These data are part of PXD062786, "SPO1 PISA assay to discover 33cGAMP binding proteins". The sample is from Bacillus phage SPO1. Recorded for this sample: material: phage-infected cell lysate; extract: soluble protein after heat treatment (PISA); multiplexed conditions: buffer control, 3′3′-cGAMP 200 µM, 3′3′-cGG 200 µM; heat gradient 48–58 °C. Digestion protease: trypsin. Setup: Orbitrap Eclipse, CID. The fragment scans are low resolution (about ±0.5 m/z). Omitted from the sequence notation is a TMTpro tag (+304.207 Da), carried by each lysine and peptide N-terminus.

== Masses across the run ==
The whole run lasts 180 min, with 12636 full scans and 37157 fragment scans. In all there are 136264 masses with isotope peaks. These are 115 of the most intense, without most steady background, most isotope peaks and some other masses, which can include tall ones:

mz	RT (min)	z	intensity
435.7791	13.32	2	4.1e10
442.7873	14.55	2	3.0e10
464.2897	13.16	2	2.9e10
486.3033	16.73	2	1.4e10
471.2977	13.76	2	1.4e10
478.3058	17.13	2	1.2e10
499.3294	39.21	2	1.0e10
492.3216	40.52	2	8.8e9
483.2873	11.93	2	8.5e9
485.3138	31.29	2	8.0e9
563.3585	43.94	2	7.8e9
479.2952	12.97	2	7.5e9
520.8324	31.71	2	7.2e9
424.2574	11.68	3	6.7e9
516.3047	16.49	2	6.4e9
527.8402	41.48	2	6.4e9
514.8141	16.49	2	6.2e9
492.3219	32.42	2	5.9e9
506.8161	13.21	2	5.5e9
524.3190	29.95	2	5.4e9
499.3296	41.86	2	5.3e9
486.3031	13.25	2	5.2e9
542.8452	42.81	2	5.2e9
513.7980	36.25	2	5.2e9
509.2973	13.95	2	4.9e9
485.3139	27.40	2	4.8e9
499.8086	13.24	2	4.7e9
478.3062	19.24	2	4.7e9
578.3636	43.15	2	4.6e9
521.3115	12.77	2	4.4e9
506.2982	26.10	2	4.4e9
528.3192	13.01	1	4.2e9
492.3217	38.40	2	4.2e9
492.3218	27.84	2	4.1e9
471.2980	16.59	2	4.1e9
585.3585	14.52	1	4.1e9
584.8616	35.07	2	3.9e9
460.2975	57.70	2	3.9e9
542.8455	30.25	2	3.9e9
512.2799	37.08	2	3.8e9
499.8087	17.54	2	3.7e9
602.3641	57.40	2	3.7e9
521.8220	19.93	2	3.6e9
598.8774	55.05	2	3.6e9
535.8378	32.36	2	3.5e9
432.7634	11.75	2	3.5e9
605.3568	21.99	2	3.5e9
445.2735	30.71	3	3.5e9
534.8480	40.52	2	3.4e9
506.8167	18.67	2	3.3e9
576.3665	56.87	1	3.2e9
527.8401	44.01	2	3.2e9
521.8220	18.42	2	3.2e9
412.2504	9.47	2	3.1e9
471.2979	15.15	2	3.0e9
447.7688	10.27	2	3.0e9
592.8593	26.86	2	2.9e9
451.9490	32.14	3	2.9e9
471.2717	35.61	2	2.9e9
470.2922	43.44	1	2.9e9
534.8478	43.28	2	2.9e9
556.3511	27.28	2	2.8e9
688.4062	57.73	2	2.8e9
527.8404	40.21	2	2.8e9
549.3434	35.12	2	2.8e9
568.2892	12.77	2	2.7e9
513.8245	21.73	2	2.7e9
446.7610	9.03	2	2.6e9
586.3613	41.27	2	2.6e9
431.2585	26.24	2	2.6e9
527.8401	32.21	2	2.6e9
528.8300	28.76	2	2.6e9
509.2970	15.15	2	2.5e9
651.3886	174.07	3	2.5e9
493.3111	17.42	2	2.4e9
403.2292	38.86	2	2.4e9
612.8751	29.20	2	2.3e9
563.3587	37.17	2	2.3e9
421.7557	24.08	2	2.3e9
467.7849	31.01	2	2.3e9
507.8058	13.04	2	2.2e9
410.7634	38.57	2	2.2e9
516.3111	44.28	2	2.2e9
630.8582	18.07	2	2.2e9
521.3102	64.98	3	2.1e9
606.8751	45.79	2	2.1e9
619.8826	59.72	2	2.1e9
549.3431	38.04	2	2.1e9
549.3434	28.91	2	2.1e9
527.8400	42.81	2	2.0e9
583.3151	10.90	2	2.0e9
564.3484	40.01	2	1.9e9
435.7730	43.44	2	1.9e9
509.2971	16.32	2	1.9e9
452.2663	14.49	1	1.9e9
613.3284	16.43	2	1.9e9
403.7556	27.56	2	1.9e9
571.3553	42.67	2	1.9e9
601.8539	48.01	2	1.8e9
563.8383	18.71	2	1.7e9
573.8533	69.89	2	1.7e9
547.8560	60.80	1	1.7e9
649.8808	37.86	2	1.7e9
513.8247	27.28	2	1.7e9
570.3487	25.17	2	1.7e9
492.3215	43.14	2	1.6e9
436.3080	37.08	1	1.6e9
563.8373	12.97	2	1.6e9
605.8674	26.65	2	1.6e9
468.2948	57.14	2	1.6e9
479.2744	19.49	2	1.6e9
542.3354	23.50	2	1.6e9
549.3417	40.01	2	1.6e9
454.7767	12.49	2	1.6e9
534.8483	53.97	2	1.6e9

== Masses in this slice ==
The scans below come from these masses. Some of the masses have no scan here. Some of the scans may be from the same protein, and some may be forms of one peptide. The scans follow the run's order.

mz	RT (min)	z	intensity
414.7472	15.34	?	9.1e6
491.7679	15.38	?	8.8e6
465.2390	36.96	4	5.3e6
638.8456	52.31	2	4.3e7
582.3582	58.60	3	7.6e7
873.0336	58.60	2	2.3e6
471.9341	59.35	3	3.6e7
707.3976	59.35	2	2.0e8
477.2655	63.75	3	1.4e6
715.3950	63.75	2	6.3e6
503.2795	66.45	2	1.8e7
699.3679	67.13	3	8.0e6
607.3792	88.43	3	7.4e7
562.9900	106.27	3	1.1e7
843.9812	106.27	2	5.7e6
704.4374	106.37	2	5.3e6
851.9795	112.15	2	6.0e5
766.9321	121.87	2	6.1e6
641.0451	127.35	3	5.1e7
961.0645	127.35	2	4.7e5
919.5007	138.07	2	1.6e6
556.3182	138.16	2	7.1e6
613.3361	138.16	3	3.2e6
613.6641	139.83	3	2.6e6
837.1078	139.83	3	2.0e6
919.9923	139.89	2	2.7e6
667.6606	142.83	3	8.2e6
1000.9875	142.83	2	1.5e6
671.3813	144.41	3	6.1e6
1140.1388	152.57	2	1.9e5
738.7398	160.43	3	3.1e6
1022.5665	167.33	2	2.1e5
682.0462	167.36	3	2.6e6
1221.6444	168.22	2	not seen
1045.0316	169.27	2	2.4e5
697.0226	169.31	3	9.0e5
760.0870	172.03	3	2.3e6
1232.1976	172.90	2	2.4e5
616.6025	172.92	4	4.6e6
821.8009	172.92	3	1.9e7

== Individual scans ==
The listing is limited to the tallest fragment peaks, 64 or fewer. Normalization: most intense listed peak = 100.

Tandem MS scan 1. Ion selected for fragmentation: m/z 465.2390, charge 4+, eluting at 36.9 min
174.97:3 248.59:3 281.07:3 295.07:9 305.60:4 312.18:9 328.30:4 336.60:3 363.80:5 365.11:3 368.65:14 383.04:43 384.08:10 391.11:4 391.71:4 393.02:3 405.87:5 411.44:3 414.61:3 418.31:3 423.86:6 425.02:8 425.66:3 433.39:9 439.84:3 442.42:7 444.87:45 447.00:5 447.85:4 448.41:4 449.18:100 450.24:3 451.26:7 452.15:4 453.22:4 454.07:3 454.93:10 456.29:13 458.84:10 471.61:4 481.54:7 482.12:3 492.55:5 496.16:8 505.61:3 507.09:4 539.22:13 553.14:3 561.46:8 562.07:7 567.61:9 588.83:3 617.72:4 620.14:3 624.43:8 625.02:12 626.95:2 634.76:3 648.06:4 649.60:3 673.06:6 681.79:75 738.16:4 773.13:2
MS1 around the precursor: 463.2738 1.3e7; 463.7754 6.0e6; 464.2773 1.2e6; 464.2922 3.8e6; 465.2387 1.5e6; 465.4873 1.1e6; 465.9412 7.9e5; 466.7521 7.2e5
Identified fragments: 174.97 = y1 | 312.18 = y2 | 383.04 = y3 | 496.16 = y4 | 449.18 = y8++ | 368.65 = b3++ | 425.02 = b4++ | 539.22 = b6++ | 567.61 = b7++ | 625.02 = b8++ | 681.79 = b9++ | 295.07 = b2++ or y2-NH3 | 384.08 = y3 M+1
First choice: M(ox)HM(ox)LIDGNNLAHR
Certainty: very high, 99%

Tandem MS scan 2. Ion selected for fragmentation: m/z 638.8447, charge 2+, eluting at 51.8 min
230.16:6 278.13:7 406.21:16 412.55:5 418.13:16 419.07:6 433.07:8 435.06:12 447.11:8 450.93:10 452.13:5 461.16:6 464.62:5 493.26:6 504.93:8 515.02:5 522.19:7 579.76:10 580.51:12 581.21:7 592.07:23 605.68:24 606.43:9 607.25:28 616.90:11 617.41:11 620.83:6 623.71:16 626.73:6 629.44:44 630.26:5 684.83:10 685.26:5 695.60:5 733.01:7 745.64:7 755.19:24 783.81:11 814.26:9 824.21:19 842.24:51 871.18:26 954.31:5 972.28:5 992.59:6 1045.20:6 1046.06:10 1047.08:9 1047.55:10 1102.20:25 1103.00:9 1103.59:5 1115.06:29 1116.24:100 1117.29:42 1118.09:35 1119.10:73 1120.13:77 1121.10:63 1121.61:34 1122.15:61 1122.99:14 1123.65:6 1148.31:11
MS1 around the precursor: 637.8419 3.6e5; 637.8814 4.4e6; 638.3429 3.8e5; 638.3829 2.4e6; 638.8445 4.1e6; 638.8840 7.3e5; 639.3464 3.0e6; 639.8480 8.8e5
Identified fragments: 435.06 = y3 | 522.19 = y4 | 685.26 = y5 | 871.18 = y7 | 493.26 = b2 | 592.07 = b3 | 755.19 = b4 | 842.24 = b5 | 504.93 = y4-NH3 | 824.21 = b5-H2O | 814.26 = a5 | 629.44 = parent-H2O++
First choice: TSVYSPYR
Certainty: high, 85%

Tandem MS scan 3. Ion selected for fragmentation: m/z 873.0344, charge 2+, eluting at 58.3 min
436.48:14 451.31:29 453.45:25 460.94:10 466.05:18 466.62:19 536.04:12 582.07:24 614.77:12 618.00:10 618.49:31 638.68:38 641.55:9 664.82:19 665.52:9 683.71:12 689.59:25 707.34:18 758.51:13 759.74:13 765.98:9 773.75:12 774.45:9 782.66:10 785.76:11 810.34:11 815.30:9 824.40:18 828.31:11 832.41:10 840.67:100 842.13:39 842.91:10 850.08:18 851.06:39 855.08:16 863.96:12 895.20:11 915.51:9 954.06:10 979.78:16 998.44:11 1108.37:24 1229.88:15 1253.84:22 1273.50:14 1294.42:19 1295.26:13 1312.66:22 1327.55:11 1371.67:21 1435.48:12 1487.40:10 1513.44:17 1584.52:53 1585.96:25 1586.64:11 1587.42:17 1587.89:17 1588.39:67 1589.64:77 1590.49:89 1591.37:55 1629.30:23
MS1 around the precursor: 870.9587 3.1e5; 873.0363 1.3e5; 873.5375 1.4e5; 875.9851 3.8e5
Identified fragments: 451.31 = y1 | 895.20 = y5 | 1327.55 = y6 | 1108.37 = b4 | 832.41 = b2-H2O | 863.96 = parent-H2O++
First choice: LKEEGEK
Certainty: high, 90%

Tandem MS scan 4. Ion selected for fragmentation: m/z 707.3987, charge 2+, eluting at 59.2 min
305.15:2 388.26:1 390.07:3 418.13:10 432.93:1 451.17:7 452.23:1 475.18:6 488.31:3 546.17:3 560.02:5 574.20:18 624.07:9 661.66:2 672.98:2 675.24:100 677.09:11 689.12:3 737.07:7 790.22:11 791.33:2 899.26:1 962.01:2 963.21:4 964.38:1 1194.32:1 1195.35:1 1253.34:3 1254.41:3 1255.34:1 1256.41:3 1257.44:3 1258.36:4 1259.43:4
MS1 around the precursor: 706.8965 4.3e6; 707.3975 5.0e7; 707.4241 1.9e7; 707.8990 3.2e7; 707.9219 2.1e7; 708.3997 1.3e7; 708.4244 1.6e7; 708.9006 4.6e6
Identified fragments: 451.17 = y1 | 677.09 = y3 | 790.22 = y4 | 624.07 = b3 | 737.07 = b4 | 963.21 = b6 | 452.23 = y1 M+1 | 791.33 = y4 M+1 | 964.38 = b6 M+1
First choice: M(ox)GDIPEK
Certainty: high, 95%

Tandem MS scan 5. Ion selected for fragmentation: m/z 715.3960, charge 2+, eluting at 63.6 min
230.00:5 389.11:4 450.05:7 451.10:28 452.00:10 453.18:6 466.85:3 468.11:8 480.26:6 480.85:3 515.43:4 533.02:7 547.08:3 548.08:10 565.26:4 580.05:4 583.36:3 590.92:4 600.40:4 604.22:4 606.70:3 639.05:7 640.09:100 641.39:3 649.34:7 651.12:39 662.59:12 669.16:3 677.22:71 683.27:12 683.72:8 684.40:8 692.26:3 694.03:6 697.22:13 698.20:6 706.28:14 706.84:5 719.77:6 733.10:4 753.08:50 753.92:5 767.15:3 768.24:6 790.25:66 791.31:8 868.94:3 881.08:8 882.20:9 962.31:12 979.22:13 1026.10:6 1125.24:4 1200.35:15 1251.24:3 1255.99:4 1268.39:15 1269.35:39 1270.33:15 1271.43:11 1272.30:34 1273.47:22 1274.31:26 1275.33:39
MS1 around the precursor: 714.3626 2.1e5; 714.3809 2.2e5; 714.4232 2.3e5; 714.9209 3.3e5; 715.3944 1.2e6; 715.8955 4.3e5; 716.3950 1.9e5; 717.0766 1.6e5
Against scan 4, the neutral mass is about 15.99 Da heavier. The peaks in common include scan 4's y1, y3 and y4. Shifted by that mass: scan 4's b3 to 640.09, b4 to 753.08, b6 to 979.22.
Identified fragments: 451.10 = y1 | 580.05 = y2 | 677.22 = y3 | 790.25 = y4 | 962.31 = y6 | 468.11 = b1 | 640.09 = b3 | 753.08 = b4 | 979.22 = b6 | 706.28 = parent-H2O++ | 452.00 = y1 M+1 | 753.92 = b4 M+1 | 791.31 = y4 M+1
First choice: M(diox)GDIPEK
Certainty: high, 90%

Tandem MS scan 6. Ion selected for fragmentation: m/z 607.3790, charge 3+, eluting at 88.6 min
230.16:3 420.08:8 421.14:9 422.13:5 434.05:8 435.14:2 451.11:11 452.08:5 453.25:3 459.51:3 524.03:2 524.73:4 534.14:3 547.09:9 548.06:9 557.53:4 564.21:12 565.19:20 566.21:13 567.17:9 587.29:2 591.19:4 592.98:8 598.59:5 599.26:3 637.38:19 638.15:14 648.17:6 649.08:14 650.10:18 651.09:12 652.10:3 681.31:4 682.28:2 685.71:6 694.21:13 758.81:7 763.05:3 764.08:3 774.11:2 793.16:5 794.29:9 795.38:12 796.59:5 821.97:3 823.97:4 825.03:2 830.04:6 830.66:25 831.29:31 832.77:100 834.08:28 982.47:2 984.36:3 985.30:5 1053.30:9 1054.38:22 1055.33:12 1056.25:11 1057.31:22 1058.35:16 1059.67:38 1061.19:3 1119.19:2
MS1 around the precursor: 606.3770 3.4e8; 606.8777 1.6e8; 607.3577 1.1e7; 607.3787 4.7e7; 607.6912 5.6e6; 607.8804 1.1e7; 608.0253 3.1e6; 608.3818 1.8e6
Identified fragments: 637.38 = y5++ | 434.05 = b1 | 547.09 = b2 | 564.21 = y4++ or b4++ | 694.21 = y3 or b3 | 435.14 = b1 M+1
First choice: ELM(ox)KSKR
Certainty: moderate, 65%

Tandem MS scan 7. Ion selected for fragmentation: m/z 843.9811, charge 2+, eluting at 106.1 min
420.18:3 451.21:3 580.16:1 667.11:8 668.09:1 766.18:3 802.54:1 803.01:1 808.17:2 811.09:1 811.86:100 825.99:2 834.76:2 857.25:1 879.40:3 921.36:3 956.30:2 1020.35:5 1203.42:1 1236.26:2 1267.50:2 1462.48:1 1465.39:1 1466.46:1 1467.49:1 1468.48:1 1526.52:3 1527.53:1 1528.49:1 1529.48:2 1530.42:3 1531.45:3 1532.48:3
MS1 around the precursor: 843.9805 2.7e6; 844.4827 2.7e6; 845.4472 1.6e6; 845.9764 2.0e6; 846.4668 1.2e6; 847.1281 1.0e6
Identified fragments: 451.21 = y1 | 580.16 = y2 | 667.11 = y3 | 766.18 = y4 | 879.40 = y5 | 1267.50 = y8 | 420.18 = b1 | 808.17 = b4 | 921.36 = b5 | 1020.35 = b6 | 668.09 = y3 M+1
First choice: DM(ox)LQLVSEK
Certainty: very high, 99%

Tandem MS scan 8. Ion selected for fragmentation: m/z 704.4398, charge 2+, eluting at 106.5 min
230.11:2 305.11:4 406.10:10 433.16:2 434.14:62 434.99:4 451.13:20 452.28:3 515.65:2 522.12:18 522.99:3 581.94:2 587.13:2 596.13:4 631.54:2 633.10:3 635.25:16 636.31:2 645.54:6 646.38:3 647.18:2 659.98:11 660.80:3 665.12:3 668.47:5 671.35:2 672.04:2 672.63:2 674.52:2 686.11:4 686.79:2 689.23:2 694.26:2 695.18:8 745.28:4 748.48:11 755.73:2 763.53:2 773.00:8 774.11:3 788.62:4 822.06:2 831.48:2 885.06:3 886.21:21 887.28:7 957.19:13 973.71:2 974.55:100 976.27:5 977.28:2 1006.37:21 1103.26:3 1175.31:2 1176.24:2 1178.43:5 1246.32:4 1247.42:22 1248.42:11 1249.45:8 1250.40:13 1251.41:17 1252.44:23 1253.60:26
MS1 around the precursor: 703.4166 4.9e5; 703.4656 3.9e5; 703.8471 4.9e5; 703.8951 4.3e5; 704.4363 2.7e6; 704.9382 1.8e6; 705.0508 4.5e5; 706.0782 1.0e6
Identified fragments: 451.13 = y1 | 522.12 = y2 | 635.25 = y3 | 748.48 = y4 | 974.55 = y6 | 434.14 = b1 | 659.98 = b3 | 773.00 = b4 | 886.21 = b5 | 957.19 = b6 | 433.16 = y1-H2O | 406.10 = a1 | 745.28 = a4 | 434.99 = b1 M+1 | 452.28 = y1 M+1 | 522.99 = y2 M+1 | 636.31 = y3 M+1 | 660.80 = b3 M+1 | 774.11 = b4 M+1 | 887.28 = b5 M+1
First choice: EPELLAK
Certainty: high, 95%

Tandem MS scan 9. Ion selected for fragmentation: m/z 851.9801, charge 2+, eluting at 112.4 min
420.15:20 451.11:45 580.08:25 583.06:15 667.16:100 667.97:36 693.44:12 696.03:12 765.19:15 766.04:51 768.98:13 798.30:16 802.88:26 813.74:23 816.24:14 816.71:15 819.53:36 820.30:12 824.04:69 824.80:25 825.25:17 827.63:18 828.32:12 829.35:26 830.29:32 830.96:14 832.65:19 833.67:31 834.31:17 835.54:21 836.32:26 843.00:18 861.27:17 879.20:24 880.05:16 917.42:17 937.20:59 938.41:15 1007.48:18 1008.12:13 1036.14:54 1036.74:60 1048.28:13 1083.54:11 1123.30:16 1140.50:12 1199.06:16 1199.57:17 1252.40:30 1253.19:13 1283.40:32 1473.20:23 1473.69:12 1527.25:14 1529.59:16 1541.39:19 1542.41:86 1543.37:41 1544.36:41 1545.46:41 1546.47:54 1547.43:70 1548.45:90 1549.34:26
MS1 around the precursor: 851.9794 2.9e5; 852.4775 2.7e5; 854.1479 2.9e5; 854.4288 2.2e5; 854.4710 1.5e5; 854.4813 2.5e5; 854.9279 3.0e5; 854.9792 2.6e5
Compared with scan 7, the neutral mass is about 16.00 Da heavier. Recurring here: that scan's b1, y1, y2, y3, y4 and y5. Moved by the same mass: that scan's b4 to 824.04, b5 to 937.20, b6 to 1036.14, y8 to 1283.40.
Identified fragments: 451.11 = y1 | 580.08 = y2 | 667.16 = y3 | 766.04 = y4 | 879.20 = y5 | 1007.48 = y6 | 1283.40 = y8 | 420.15 = b1 | 583.06 = b2 | 696.03 = b3 | 824.04 = b4 | 937.20 = b5 | 1036.14 = b6 | 1123.30 = b7 | 1252.40 = b8 | 861.27 = y5-H2O | 843.00 = parent-H2O++ | 667.97 = y3 M+1 | 880.05 = y5 M+1
First choice: DM(diox)LQLVSEK
Certainty: high, 90%

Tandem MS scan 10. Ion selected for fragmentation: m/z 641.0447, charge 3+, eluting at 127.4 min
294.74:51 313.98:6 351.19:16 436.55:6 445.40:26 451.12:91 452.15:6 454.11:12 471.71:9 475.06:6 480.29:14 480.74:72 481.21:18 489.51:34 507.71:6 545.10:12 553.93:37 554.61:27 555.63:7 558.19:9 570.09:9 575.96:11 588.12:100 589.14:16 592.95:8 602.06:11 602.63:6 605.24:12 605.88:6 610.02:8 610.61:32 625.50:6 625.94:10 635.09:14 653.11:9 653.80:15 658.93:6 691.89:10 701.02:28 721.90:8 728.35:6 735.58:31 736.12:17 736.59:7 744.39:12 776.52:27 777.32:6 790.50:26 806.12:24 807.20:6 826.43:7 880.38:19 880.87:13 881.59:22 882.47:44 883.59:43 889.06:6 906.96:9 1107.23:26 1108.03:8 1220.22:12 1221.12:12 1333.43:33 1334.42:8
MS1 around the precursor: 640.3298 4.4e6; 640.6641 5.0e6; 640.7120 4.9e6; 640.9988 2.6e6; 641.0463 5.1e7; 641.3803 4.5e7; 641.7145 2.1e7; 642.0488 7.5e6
Identified fragments: 451.12 = y1 | 588.12 = y2 | 294.74 = y2++ | 701.02 = y3 | 351.19 = y3++ | 507.71 = y6++ | 475.06 = b2 | 575.96 = b3 | 806.12 = b5 | 454.11 = b6++ | 489.51 = b7++ | 1107.23 = b8 | 553.93 = b8++ | 1220.22 = b9 | 610.61 = b9++ | 1333.43 = b10 | 735.58 = b11++ | 570.09 = y2-H2O | 480.74 = b7-H2O++ | 545.10 = b8-H2O++ | 558.19 = y7++ or b3-H2O | 635.09 = parent-H2O+++ | 452.15 = y1 M+1 | 589.14 = y2 M+1 | 807.20 = b5 M+1 | 1334.42 = b10 M+1
First choice: GITTETAELLHK
Certainty: very high, 99%

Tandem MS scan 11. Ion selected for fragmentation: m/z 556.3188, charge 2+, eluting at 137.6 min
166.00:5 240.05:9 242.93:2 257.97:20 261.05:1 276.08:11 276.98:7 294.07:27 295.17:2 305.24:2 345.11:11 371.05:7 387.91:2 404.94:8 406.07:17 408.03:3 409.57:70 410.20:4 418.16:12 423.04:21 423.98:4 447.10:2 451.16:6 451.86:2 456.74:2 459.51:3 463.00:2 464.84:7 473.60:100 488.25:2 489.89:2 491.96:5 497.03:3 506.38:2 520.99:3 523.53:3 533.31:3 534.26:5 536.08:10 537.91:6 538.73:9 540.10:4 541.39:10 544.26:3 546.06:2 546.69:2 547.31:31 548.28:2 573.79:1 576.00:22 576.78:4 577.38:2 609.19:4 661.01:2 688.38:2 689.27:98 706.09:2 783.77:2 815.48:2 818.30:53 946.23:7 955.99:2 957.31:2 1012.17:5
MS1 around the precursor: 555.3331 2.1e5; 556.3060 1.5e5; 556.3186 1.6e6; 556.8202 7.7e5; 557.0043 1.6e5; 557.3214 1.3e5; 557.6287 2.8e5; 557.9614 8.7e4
Identified fragments: 166.00 = y1 | 294.07 = y2 | 423.04 = y3 | 536.08 = y4 | 406.07 = b1 | 689.27 = b4 | 818.30 = b5 | 276.08 = y2-H2O | 404.94 = y3-H2O | 547.31 = parent-H2O++ | 423.98 = y3 M+1
First choice: TGLIEQF
Certainty: very high, 99%

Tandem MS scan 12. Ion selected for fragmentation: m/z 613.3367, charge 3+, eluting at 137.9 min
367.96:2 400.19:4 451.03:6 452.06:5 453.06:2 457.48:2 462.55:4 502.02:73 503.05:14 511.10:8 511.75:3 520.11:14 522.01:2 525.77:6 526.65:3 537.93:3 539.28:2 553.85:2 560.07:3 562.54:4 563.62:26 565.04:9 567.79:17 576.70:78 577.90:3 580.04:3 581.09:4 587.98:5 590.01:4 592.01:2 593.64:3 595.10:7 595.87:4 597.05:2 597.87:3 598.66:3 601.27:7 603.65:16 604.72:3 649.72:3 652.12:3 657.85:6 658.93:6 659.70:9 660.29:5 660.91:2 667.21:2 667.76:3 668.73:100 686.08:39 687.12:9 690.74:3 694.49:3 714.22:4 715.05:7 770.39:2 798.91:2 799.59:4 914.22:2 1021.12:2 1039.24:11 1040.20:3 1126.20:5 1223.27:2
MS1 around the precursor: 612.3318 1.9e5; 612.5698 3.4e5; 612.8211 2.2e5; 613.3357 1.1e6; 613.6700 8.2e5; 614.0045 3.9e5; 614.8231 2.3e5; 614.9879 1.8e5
Identified fragments: 502.02 = y4 | 686.08 = y6 | 400.19 = y7++ | 914.22 = y8 | 593.64 = y11++ | 565.04 = b2 | 652.12 = b3 | 1039.24 = b7 | 520.11 = b7++ | 576.70 = b8++ | 668.73 = b10++ | 567.79 = b8-H2O++ | 659.70 = b10-H2O++ | 603.65 = b9-H2O++ or b9-NH3++ | 503.05 = y4 M+1 | 687.12 = y6 M+1 | 1040.20 = b7 M+1
First choice: FISTNGDIAIPTER
Certainty: very high, 99%

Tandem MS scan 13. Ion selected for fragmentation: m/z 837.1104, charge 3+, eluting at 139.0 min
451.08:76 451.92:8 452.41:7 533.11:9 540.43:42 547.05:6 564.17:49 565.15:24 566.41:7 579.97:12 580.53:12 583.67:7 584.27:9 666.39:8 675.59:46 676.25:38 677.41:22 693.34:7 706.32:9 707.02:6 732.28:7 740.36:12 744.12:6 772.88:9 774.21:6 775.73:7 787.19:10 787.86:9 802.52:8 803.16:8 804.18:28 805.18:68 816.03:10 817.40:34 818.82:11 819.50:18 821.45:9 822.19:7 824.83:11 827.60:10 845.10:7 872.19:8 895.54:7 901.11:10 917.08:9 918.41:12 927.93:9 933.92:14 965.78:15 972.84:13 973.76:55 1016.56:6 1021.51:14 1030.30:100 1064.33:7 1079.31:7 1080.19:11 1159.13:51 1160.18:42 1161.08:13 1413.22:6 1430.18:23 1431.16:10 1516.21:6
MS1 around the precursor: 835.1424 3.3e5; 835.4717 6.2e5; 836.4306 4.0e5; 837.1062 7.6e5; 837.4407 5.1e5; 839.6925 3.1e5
Identified fragments: 451.08 = y1 | 564.17 = y2 | 895.54 = y5 | 1079.31 = y7 | 540.43 = y7++ | 584.27 = y8++ | 675.59 = y10++ | 740.36 = y11++ | 804.18 = y12++ | 744.12 = b3 | 845.10 = b4 | 1030.30 = b6 | 1159.13 = b7 | 917.08 = b14++ | 973.76 = b15++ | 547.05 = y2-NH3 | 872.19 = b13-H2O++ | 451.92 = y1 M+1 | 565.15 = y2 M+1 | 1160.18 = b7 M+1
First choice: EYFTGQEPSSPSM(ox)ALLK
Certainty: very high, 99%

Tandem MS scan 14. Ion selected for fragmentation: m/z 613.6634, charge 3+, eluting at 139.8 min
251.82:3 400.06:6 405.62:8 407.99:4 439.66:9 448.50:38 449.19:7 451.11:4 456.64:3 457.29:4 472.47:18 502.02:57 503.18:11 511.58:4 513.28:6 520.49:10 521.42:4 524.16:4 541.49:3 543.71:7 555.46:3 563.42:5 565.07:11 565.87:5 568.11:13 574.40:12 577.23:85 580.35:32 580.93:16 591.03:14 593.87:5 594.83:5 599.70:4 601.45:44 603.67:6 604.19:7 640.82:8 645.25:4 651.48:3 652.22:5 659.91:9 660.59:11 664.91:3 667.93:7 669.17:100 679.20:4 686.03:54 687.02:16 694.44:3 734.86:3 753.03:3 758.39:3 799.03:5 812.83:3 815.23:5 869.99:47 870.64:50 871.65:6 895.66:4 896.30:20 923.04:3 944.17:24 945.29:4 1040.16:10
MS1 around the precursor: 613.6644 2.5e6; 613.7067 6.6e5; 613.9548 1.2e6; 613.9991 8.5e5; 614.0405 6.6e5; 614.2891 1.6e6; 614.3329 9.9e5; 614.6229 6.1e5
Against scan 12, this peptide measures about 0.98 Da heavier. Shared peaks include that scan's b2, b3, b7++, b10++, y4, y6 and y7++.
Identified fragments: 502.02 = y4 | 686.03 = y6 | 400.06 = y7++ | 543.71 = y10++ | 565.07 = b2 | 652.22 = b3 | 1040.16 = b7 | 520.49 = b7++ | 577.23 = b8++ | 669.17 = b10++ | 896.30 = y8-H2O | 448.50 = y8-H2O++ | 568.11 = b8-H2O++ | 660.59 = b10-H2O++ or b10-NH3++ | 503.18 = y4 M+1 | 565.87 = b2 M+1 | 687.02 = y6 M+1
First choice: FISTN(deam)GDIAIPTER
Certainty: high, 90%

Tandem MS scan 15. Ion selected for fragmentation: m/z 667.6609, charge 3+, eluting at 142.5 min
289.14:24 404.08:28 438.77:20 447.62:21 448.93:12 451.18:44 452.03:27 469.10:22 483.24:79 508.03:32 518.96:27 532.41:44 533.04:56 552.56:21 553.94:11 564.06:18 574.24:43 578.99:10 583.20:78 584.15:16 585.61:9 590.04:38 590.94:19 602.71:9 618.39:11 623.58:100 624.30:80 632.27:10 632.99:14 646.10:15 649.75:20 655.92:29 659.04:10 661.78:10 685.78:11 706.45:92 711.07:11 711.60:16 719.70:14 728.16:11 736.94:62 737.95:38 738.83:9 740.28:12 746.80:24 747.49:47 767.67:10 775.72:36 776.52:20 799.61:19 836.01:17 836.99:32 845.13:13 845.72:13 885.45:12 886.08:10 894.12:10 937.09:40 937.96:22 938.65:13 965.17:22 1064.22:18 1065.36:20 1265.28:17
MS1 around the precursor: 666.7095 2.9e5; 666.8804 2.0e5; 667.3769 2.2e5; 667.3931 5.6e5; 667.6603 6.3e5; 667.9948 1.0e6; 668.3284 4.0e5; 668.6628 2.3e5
Identified fragments: 289.14 = y3 | 404.08 = y4 | 590.04 = y5 | 736.94 = y6 | 836.01 = y7 | 937.09 = y8 | 469.10 = y8++ | 518.96 = y9++ | 553.94 = y10++ | 775.72 = y14++ | 894.12 = b5 | 965.17 = b6 | 483.24 = b6++ | 1064.22 = b7 | 533.04 = b7++ | 583.20 = b8++ | 632.99 = b9++ | 706.45 = b10++ | 799.61 = b11++ | 885.45 = b13++ | 646.10 = b3-H2O | 574.24 = b8-H2O++ | 623.58 = b9-H2O++ | 661.78 = parent-H2O+++ | 590.94 = y5 M+1 | 737.95 = y6 M+1 | 937.96 = y8 M+1
First choice: FPDTEAVTVM(ox)WDGGR
Certainty: very high, 99%

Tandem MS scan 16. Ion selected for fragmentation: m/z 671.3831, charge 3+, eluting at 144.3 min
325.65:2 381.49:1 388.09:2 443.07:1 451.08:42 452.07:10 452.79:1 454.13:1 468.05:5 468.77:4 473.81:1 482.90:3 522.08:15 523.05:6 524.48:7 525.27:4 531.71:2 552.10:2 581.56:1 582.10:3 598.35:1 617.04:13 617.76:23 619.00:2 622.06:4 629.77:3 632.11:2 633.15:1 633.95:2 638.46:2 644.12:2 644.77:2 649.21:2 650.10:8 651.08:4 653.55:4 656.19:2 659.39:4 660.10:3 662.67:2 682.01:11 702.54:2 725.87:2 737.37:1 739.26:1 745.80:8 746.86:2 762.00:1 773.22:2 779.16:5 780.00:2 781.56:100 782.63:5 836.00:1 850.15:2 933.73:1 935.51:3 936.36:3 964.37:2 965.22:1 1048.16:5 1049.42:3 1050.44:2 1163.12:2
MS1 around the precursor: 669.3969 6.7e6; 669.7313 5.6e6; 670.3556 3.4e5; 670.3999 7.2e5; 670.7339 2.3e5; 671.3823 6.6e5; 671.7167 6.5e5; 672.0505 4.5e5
Identified fragments: 451.08 = y1 | 522.08 = y2 | 650.10 = y3 | 779.16 = y4 | 850.15 = y5 | 468.05 = b6++ | 1048.16 = b7 | 524.48 = b7++ | 617.76 = b9++ | 682.01 = b10++ | 745.80 = b11++ | 781.56 = b12++ | 452.07 = y1 M+1 | 523.05 = y2 M+1 | 651.08 = y3 M+1 | 780.00 = y4 M+1
First choice: GVIM(ox)DVINAEQAK
Certainty: very high, 99%

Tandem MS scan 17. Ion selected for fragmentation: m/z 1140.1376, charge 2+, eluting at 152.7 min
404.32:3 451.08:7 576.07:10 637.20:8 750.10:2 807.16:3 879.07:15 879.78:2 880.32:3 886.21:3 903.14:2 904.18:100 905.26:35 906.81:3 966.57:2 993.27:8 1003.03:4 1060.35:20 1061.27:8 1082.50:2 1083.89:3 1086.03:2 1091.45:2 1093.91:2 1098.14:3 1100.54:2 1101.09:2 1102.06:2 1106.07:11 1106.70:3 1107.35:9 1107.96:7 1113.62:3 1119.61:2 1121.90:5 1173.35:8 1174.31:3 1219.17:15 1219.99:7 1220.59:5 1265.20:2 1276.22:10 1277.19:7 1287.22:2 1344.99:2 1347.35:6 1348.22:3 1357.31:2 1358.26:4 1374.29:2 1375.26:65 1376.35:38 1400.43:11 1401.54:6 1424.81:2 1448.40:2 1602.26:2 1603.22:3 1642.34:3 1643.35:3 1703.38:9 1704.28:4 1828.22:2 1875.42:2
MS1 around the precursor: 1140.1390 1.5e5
Identified fragments: 451.08 = y1 | 637.20 = y3 | 750.10 = y4 | 807.16 = y5 | 904.18 = y6 | 1060.35 = y8 | 1173.35 = y9 | 1400.43 = y11 | 576.07 = b3 | 879.07 = b6 | 993.27 = b7 | 1106.07 = b8 | 1219.17 = b9 | 1276.22 = b10 | 1375.26 = b11 | 886.21 = y6-H2O | 1357.31 = b11-H2O | 1358.26 = b11-NH3 | 1347.35 = a11 | 905.26 = y6 M+1 | 1061.27 = y8 M+1 | 1174.31 = y9 M+1 | 1219.99 = b9 M+1 | 1277.19 = b10 M+1 | 1376.35 = b11 M+1 | 1401.54 = y11 M+1
First choice: VGDTSDNIIGVPGIGEK
Certainty: very high, 99%

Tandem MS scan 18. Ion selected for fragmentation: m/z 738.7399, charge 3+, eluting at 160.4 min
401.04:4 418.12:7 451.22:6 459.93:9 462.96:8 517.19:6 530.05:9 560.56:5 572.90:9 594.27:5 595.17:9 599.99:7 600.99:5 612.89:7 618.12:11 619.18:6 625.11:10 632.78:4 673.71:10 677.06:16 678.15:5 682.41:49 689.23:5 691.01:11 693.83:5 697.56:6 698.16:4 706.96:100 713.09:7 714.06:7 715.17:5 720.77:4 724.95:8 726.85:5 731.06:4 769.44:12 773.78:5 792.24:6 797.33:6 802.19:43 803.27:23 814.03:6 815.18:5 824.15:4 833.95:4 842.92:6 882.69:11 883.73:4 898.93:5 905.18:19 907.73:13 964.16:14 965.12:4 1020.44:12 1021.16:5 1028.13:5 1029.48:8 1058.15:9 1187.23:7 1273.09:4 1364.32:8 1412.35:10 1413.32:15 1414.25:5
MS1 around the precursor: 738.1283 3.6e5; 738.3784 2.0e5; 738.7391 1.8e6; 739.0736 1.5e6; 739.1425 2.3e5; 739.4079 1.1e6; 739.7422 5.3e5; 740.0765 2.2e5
Identified fragments: 401.04 = y3 | 530.05 = y4 | 677.06 = y5 | 814.03 = y6 | 1412.35 = y11 | 706.96 = y11++ | 418.12 = b1 | 517.19 = b2 | 618.12 = b3 | 802.19 = b5 | 769.44 = b11++ | 842.92 = b12++ | 907.73 = b13++ | 964.16 = b14++ | 1020.44 = b15++ | 678.15 = y5 M+1 | 803.27 = b5 M+1
First choice: IVTLAPEEDQHFELIR
Certainty: very high, 99%

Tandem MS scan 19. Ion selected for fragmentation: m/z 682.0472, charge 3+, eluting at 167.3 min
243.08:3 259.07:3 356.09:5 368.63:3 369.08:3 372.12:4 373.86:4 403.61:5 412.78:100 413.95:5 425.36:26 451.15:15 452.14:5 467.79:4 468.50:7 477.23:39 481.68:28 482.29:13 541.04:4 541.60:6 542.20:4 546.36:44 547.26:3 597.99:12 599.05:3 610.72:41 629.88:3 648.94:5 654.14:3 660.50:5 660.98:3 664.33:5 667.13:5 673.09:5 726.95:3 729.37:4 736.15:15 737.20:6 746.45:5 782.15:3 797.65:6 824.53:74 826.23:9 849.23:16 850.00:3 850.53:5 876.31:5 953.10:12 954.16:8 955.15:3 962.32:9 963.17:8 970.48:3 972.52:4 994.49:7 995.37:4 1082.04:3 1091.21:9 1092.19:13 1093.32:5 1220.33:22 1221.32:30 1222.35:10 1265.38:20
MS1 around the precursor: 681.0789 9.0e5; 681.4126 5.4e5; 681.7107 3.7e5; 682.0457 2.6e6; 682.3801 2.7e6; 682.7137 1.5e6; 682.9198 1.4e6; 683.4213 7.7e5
Identified fragments: 451.15 = y1 | 824.53 = y4 | 412.78 = y4++ | 953.10 = y5 | 477.23 = y5++ | 541.60 = y6++ | 736.15 = b4 | 849.23 = b5 | 962.32 = b6 | 481.68 = b6++ | 1091.21 = b7 | 546.36 = b7++ | 1220.33 = b8 | 610.72 = b8++ | 597.99 = y2 or y7++ | 452.14 = y1 M+1 | 737.20 = b4 M+1 | 954.16 = y5 M+1
First choice: NFAVLLEEPEM(ox)K
Certainty: very high, 99%

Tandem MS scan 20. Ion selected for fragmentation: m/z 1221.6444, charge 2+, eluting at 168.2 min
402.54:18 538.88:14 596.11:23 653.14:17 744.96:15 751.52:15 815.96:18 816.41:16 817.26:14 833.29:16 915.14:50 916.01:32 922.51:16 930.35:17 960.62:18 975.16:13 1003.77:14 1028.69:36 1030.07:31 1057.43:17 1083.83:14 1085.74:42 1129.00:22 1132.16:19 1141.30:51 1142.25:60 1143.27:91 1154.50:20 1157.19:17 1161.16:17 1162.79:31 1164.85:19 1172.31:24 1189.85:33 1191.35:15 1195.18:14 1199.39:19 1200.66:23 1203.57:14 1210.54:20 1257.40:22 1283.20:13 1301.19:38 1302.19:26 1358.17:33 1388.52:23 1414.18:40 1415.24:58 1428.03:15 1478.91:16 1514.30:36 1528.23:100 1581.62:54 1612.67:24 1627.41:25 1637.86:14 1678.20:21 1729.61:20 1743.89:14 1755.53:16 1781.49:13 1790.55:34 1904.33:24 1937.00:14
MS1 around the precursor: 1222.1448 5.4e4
Identified fragments: 1141.30 = y11 | 596.11 = b3 | 653.14 = b4 | 816.41 = b5 | 1028.69 = b7 | 1085.74 = b8 | 1154.50 = b9-H2O | 1057.43 = a8 | 915.14 = y18-H2O++ or b6
First choice: AYGGYVLGSEPDAITAGDIIR
Certainty: very high, 99%

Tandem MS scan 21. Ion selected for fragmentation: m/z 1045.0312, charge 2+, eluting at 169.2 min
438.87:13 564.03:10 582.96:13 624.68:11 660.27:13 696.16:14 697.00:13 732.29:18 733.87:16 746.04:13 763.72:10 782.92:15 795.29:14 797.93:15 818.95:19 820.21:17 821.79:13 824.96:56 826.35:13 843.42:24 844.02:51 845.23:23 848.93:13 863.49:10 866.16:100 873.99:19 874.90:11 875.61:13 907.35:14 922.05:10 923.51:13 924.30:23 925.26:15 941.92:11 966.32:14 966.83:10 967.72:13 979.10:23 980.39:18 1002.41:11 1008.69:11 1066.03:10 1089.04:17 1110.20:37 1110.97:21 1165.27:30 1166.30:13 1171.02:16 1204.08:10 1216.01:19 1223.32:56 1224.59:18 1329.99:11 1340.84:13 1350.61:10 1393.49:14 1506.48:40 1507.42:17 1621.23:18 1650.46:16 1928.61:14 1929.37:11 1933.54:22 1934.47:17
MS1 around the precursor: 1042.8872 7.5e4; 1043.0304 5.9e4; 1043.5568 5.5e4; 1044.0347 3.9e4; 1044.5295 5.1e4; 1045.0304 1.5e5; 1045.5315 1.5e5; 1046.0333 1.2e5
Identified fragments: 438.87 = y3 | 866.16 = y7 | 979.10 = y8 | 1165.27 = y9 | 1393.49 = y11 | 1506.48 = y12 | 582.96 = b2 | 696.16 = b3 | 824.96 = b4 | 924.30 = b5 | 1110.20 = b6 | 1223.32 = b7 | 1650.46 = b11 | 925.26 = b5 M+1 | 1166.30 = y9 M+1 | 1507.42 = y12 M+1
First choice: YDIEVWIPSQDTYR
Certainty: very high, 99%

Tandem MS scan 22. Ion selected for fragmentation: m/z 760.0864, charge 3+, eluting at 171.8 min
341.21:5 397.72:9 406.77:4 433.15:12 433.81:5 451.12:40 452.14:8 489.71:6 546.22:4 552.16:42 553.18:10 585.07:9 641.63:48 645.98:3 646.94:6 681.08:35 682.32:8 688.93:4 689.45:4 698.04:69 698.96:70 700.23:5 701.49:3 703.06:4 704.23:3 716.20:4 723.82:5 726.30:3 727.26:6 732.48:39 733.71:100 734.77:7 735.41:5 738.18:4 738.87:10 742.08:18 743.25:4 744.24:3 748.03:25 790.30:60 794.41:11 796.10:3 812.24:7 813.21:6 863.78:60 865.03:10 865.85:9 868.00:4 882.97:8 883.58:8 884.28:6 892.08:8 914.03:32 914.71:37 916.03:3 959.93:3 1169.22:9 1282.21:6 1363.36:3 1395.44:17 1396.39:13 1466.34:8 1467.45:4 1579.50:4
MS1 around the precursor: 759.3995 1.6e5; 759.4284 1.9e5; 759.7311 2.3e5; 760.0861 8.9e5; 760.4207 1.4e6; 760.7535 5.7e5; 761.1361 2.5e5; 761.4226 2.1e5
Identified fragments: 451.12 = y1 | 552.16 = y2 | 812.24 = y4 | 1169.22 = b8 | 585.07 = b8++ | 641.63 = b9++ | 1395.44 = b10 | 698.04 = b10++ | 733.71 = b11++ | 1579.50 = b12 | 790.30 = b12++ | 863.78 = b13++ | 914.71 = b14++ | 546.22 = y7-H2O++ | 433.15 = y1-H2O or y5-H2O++ | 452.14 = y1 M+1 | 553.18 = y2 M+1 | 1396.39 = b10 M+1
First choice: LTGYEADDLIALM(ox)TK
Certainty: very high, 99%

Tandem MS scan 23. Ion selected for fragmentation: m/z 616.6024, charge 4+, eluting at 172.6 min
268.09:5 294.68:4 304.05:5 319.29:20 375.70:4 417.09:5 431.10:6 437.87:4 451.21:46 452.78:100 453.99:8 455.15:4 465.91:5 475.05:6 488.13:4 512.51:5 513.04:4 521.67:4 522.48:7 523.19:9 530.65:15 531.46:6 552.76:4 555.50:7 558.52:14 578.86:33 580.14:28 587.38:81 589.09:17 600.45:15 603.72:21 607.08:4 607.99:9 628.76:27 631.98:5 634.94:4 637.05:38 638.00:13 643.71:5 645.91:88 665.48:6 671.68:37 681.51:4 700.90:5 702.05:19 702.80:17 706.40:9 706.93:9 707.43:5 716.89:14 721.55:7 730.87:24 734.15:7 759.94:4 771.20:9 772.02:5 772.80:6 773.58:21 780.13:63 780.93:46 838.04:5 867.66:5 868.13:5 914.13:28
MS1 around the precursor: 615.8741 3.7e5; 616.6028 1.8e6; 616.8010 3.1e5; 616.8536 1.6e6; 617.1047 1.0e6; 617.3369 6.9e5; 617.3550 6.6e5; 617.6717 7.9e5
Identified fragments: 451.21 = y1 | 580.14 = y2 | 637.05 = y3 | 319.29 = y3++ | 452.78 = y6++ | 530.65 = y8++ | 587.38 = y9++ | 700.90 = y11++ | 589.09 = b9++ | 645.91 = b10++ | 702.80 = b11++ | 730.87 = b12++ | 780.13 = b13++ | 914.13 = b16++ | 638.00 = y3 M+1
First choice: ALVGDTSDNIIGVPGIGEK
Certainty: very high, 99%

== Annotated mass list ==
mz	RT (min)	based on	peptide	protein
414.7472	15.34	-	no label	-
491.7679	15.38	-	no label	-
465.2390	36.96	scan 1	M(ox)HM(ox)LIDGNNLAHR	Gp32.85 (B6V2K6)
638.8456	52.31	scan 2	TSVYSPYR	Gp32.85 (B6V2K6)
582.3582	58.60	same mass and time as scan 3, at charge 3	LKEEGEK	-
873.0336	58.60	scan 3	LKEEGEK	-
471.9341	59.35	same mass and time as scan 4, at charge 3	M(ox)GDIPEK	-
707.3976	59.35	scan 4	M(ox)GDIPEK	-
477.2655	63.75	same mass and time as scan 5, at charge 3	M(diox)GDIPEK	-
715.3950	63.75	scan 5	M(diox)GDIPEK	-
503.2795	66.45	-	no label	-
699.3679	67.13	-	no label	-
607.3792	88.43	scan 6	ELM(ox)KSKR (uncertain)	Gp32.85 (B6V2K6), if the peptide is right
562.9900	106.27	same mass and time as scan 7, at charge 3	DM(ox)LQLVSEK	Gp32.85 (B6V2K6)
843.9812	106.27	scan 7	DM(ox)LQLVSEK	Gp32.85 (B6V2K6)
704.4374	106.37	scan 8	EPELLAK	-
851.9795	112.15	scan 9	DM(diox)LQLVSEK	Gp32.85 (B6V2K6)
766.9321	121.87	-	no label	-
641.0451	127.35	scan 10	GITTETAELLHK	-
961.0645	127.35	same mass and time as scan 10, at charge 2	GITTETAELLHK	-
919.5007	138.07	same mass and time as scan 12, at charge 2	FISTNGDIAIPTER	-
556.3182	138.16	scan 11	TGLIEQF	-
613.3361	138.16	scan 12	FISTNGDIAIPTER	-
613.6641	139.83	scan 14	FISTN(deam)GDIAIPTER	-
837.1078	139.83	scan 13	EYFTGQEPSSPSM(ox)ALLK	-
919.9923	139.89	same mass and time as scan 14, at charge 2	FISTN(deam)GDIAIPTER	-
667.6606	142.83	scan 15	FPDTEAVTVM(ox)WDGGR	Gp32.85 (B6V2K6)
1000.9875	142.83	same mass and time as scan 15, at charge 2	FPDTEAVTVM(ox)WDGGR	Gp32.85 (B6V2K6)
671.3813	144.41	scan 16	GVIM(ox)DVINAEQAK	-
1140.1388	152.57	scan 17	VGDTSDNIIGVPGIGEK	Gp32.85 (B6V2K6)
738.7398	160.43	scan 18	IVTLAPEEDQHFELIR	-
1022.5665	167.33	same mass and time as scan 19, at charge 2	NFAVLLEEPEM(ox)K	-
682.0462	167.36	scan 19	NFAVLLEEPEM(ox)K	-
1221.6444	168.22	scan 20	AYGGYVLGSEPDAITAGDIIR	-
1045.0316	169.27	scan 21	YDIEVWIPSQDTYR	-
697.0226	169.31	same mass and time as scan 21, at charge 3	YDIEVWIPSQDTYR	-
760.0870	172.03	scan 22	LTGYEADDLIALM(ox)TK	Gp32.85 (B6V2K6)
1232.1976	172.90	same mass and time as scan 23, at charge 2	ALVGDTSDNIIGVPGIGEK	Gp32.85 (B6V2K6)
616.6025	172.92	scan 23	ALVGDTSDNIIGVPGIGEK	Gp32.85 (B6V2K6)
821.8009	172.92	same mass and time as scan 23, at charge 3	ALVGDTSDNIIGVPGIGEK	Gp32.85 (B6V2K6)

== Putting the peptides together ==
- Scans 1, 2, 7, 9, 15, 17, 22 and 23: 7 peptides of Gp32.85 (32.85, B6V2K6). These scans cover residues 1-13, 47-61, 113-127, 144-160 and 185-203 of its 314 residues. Scan 6 may belong here too.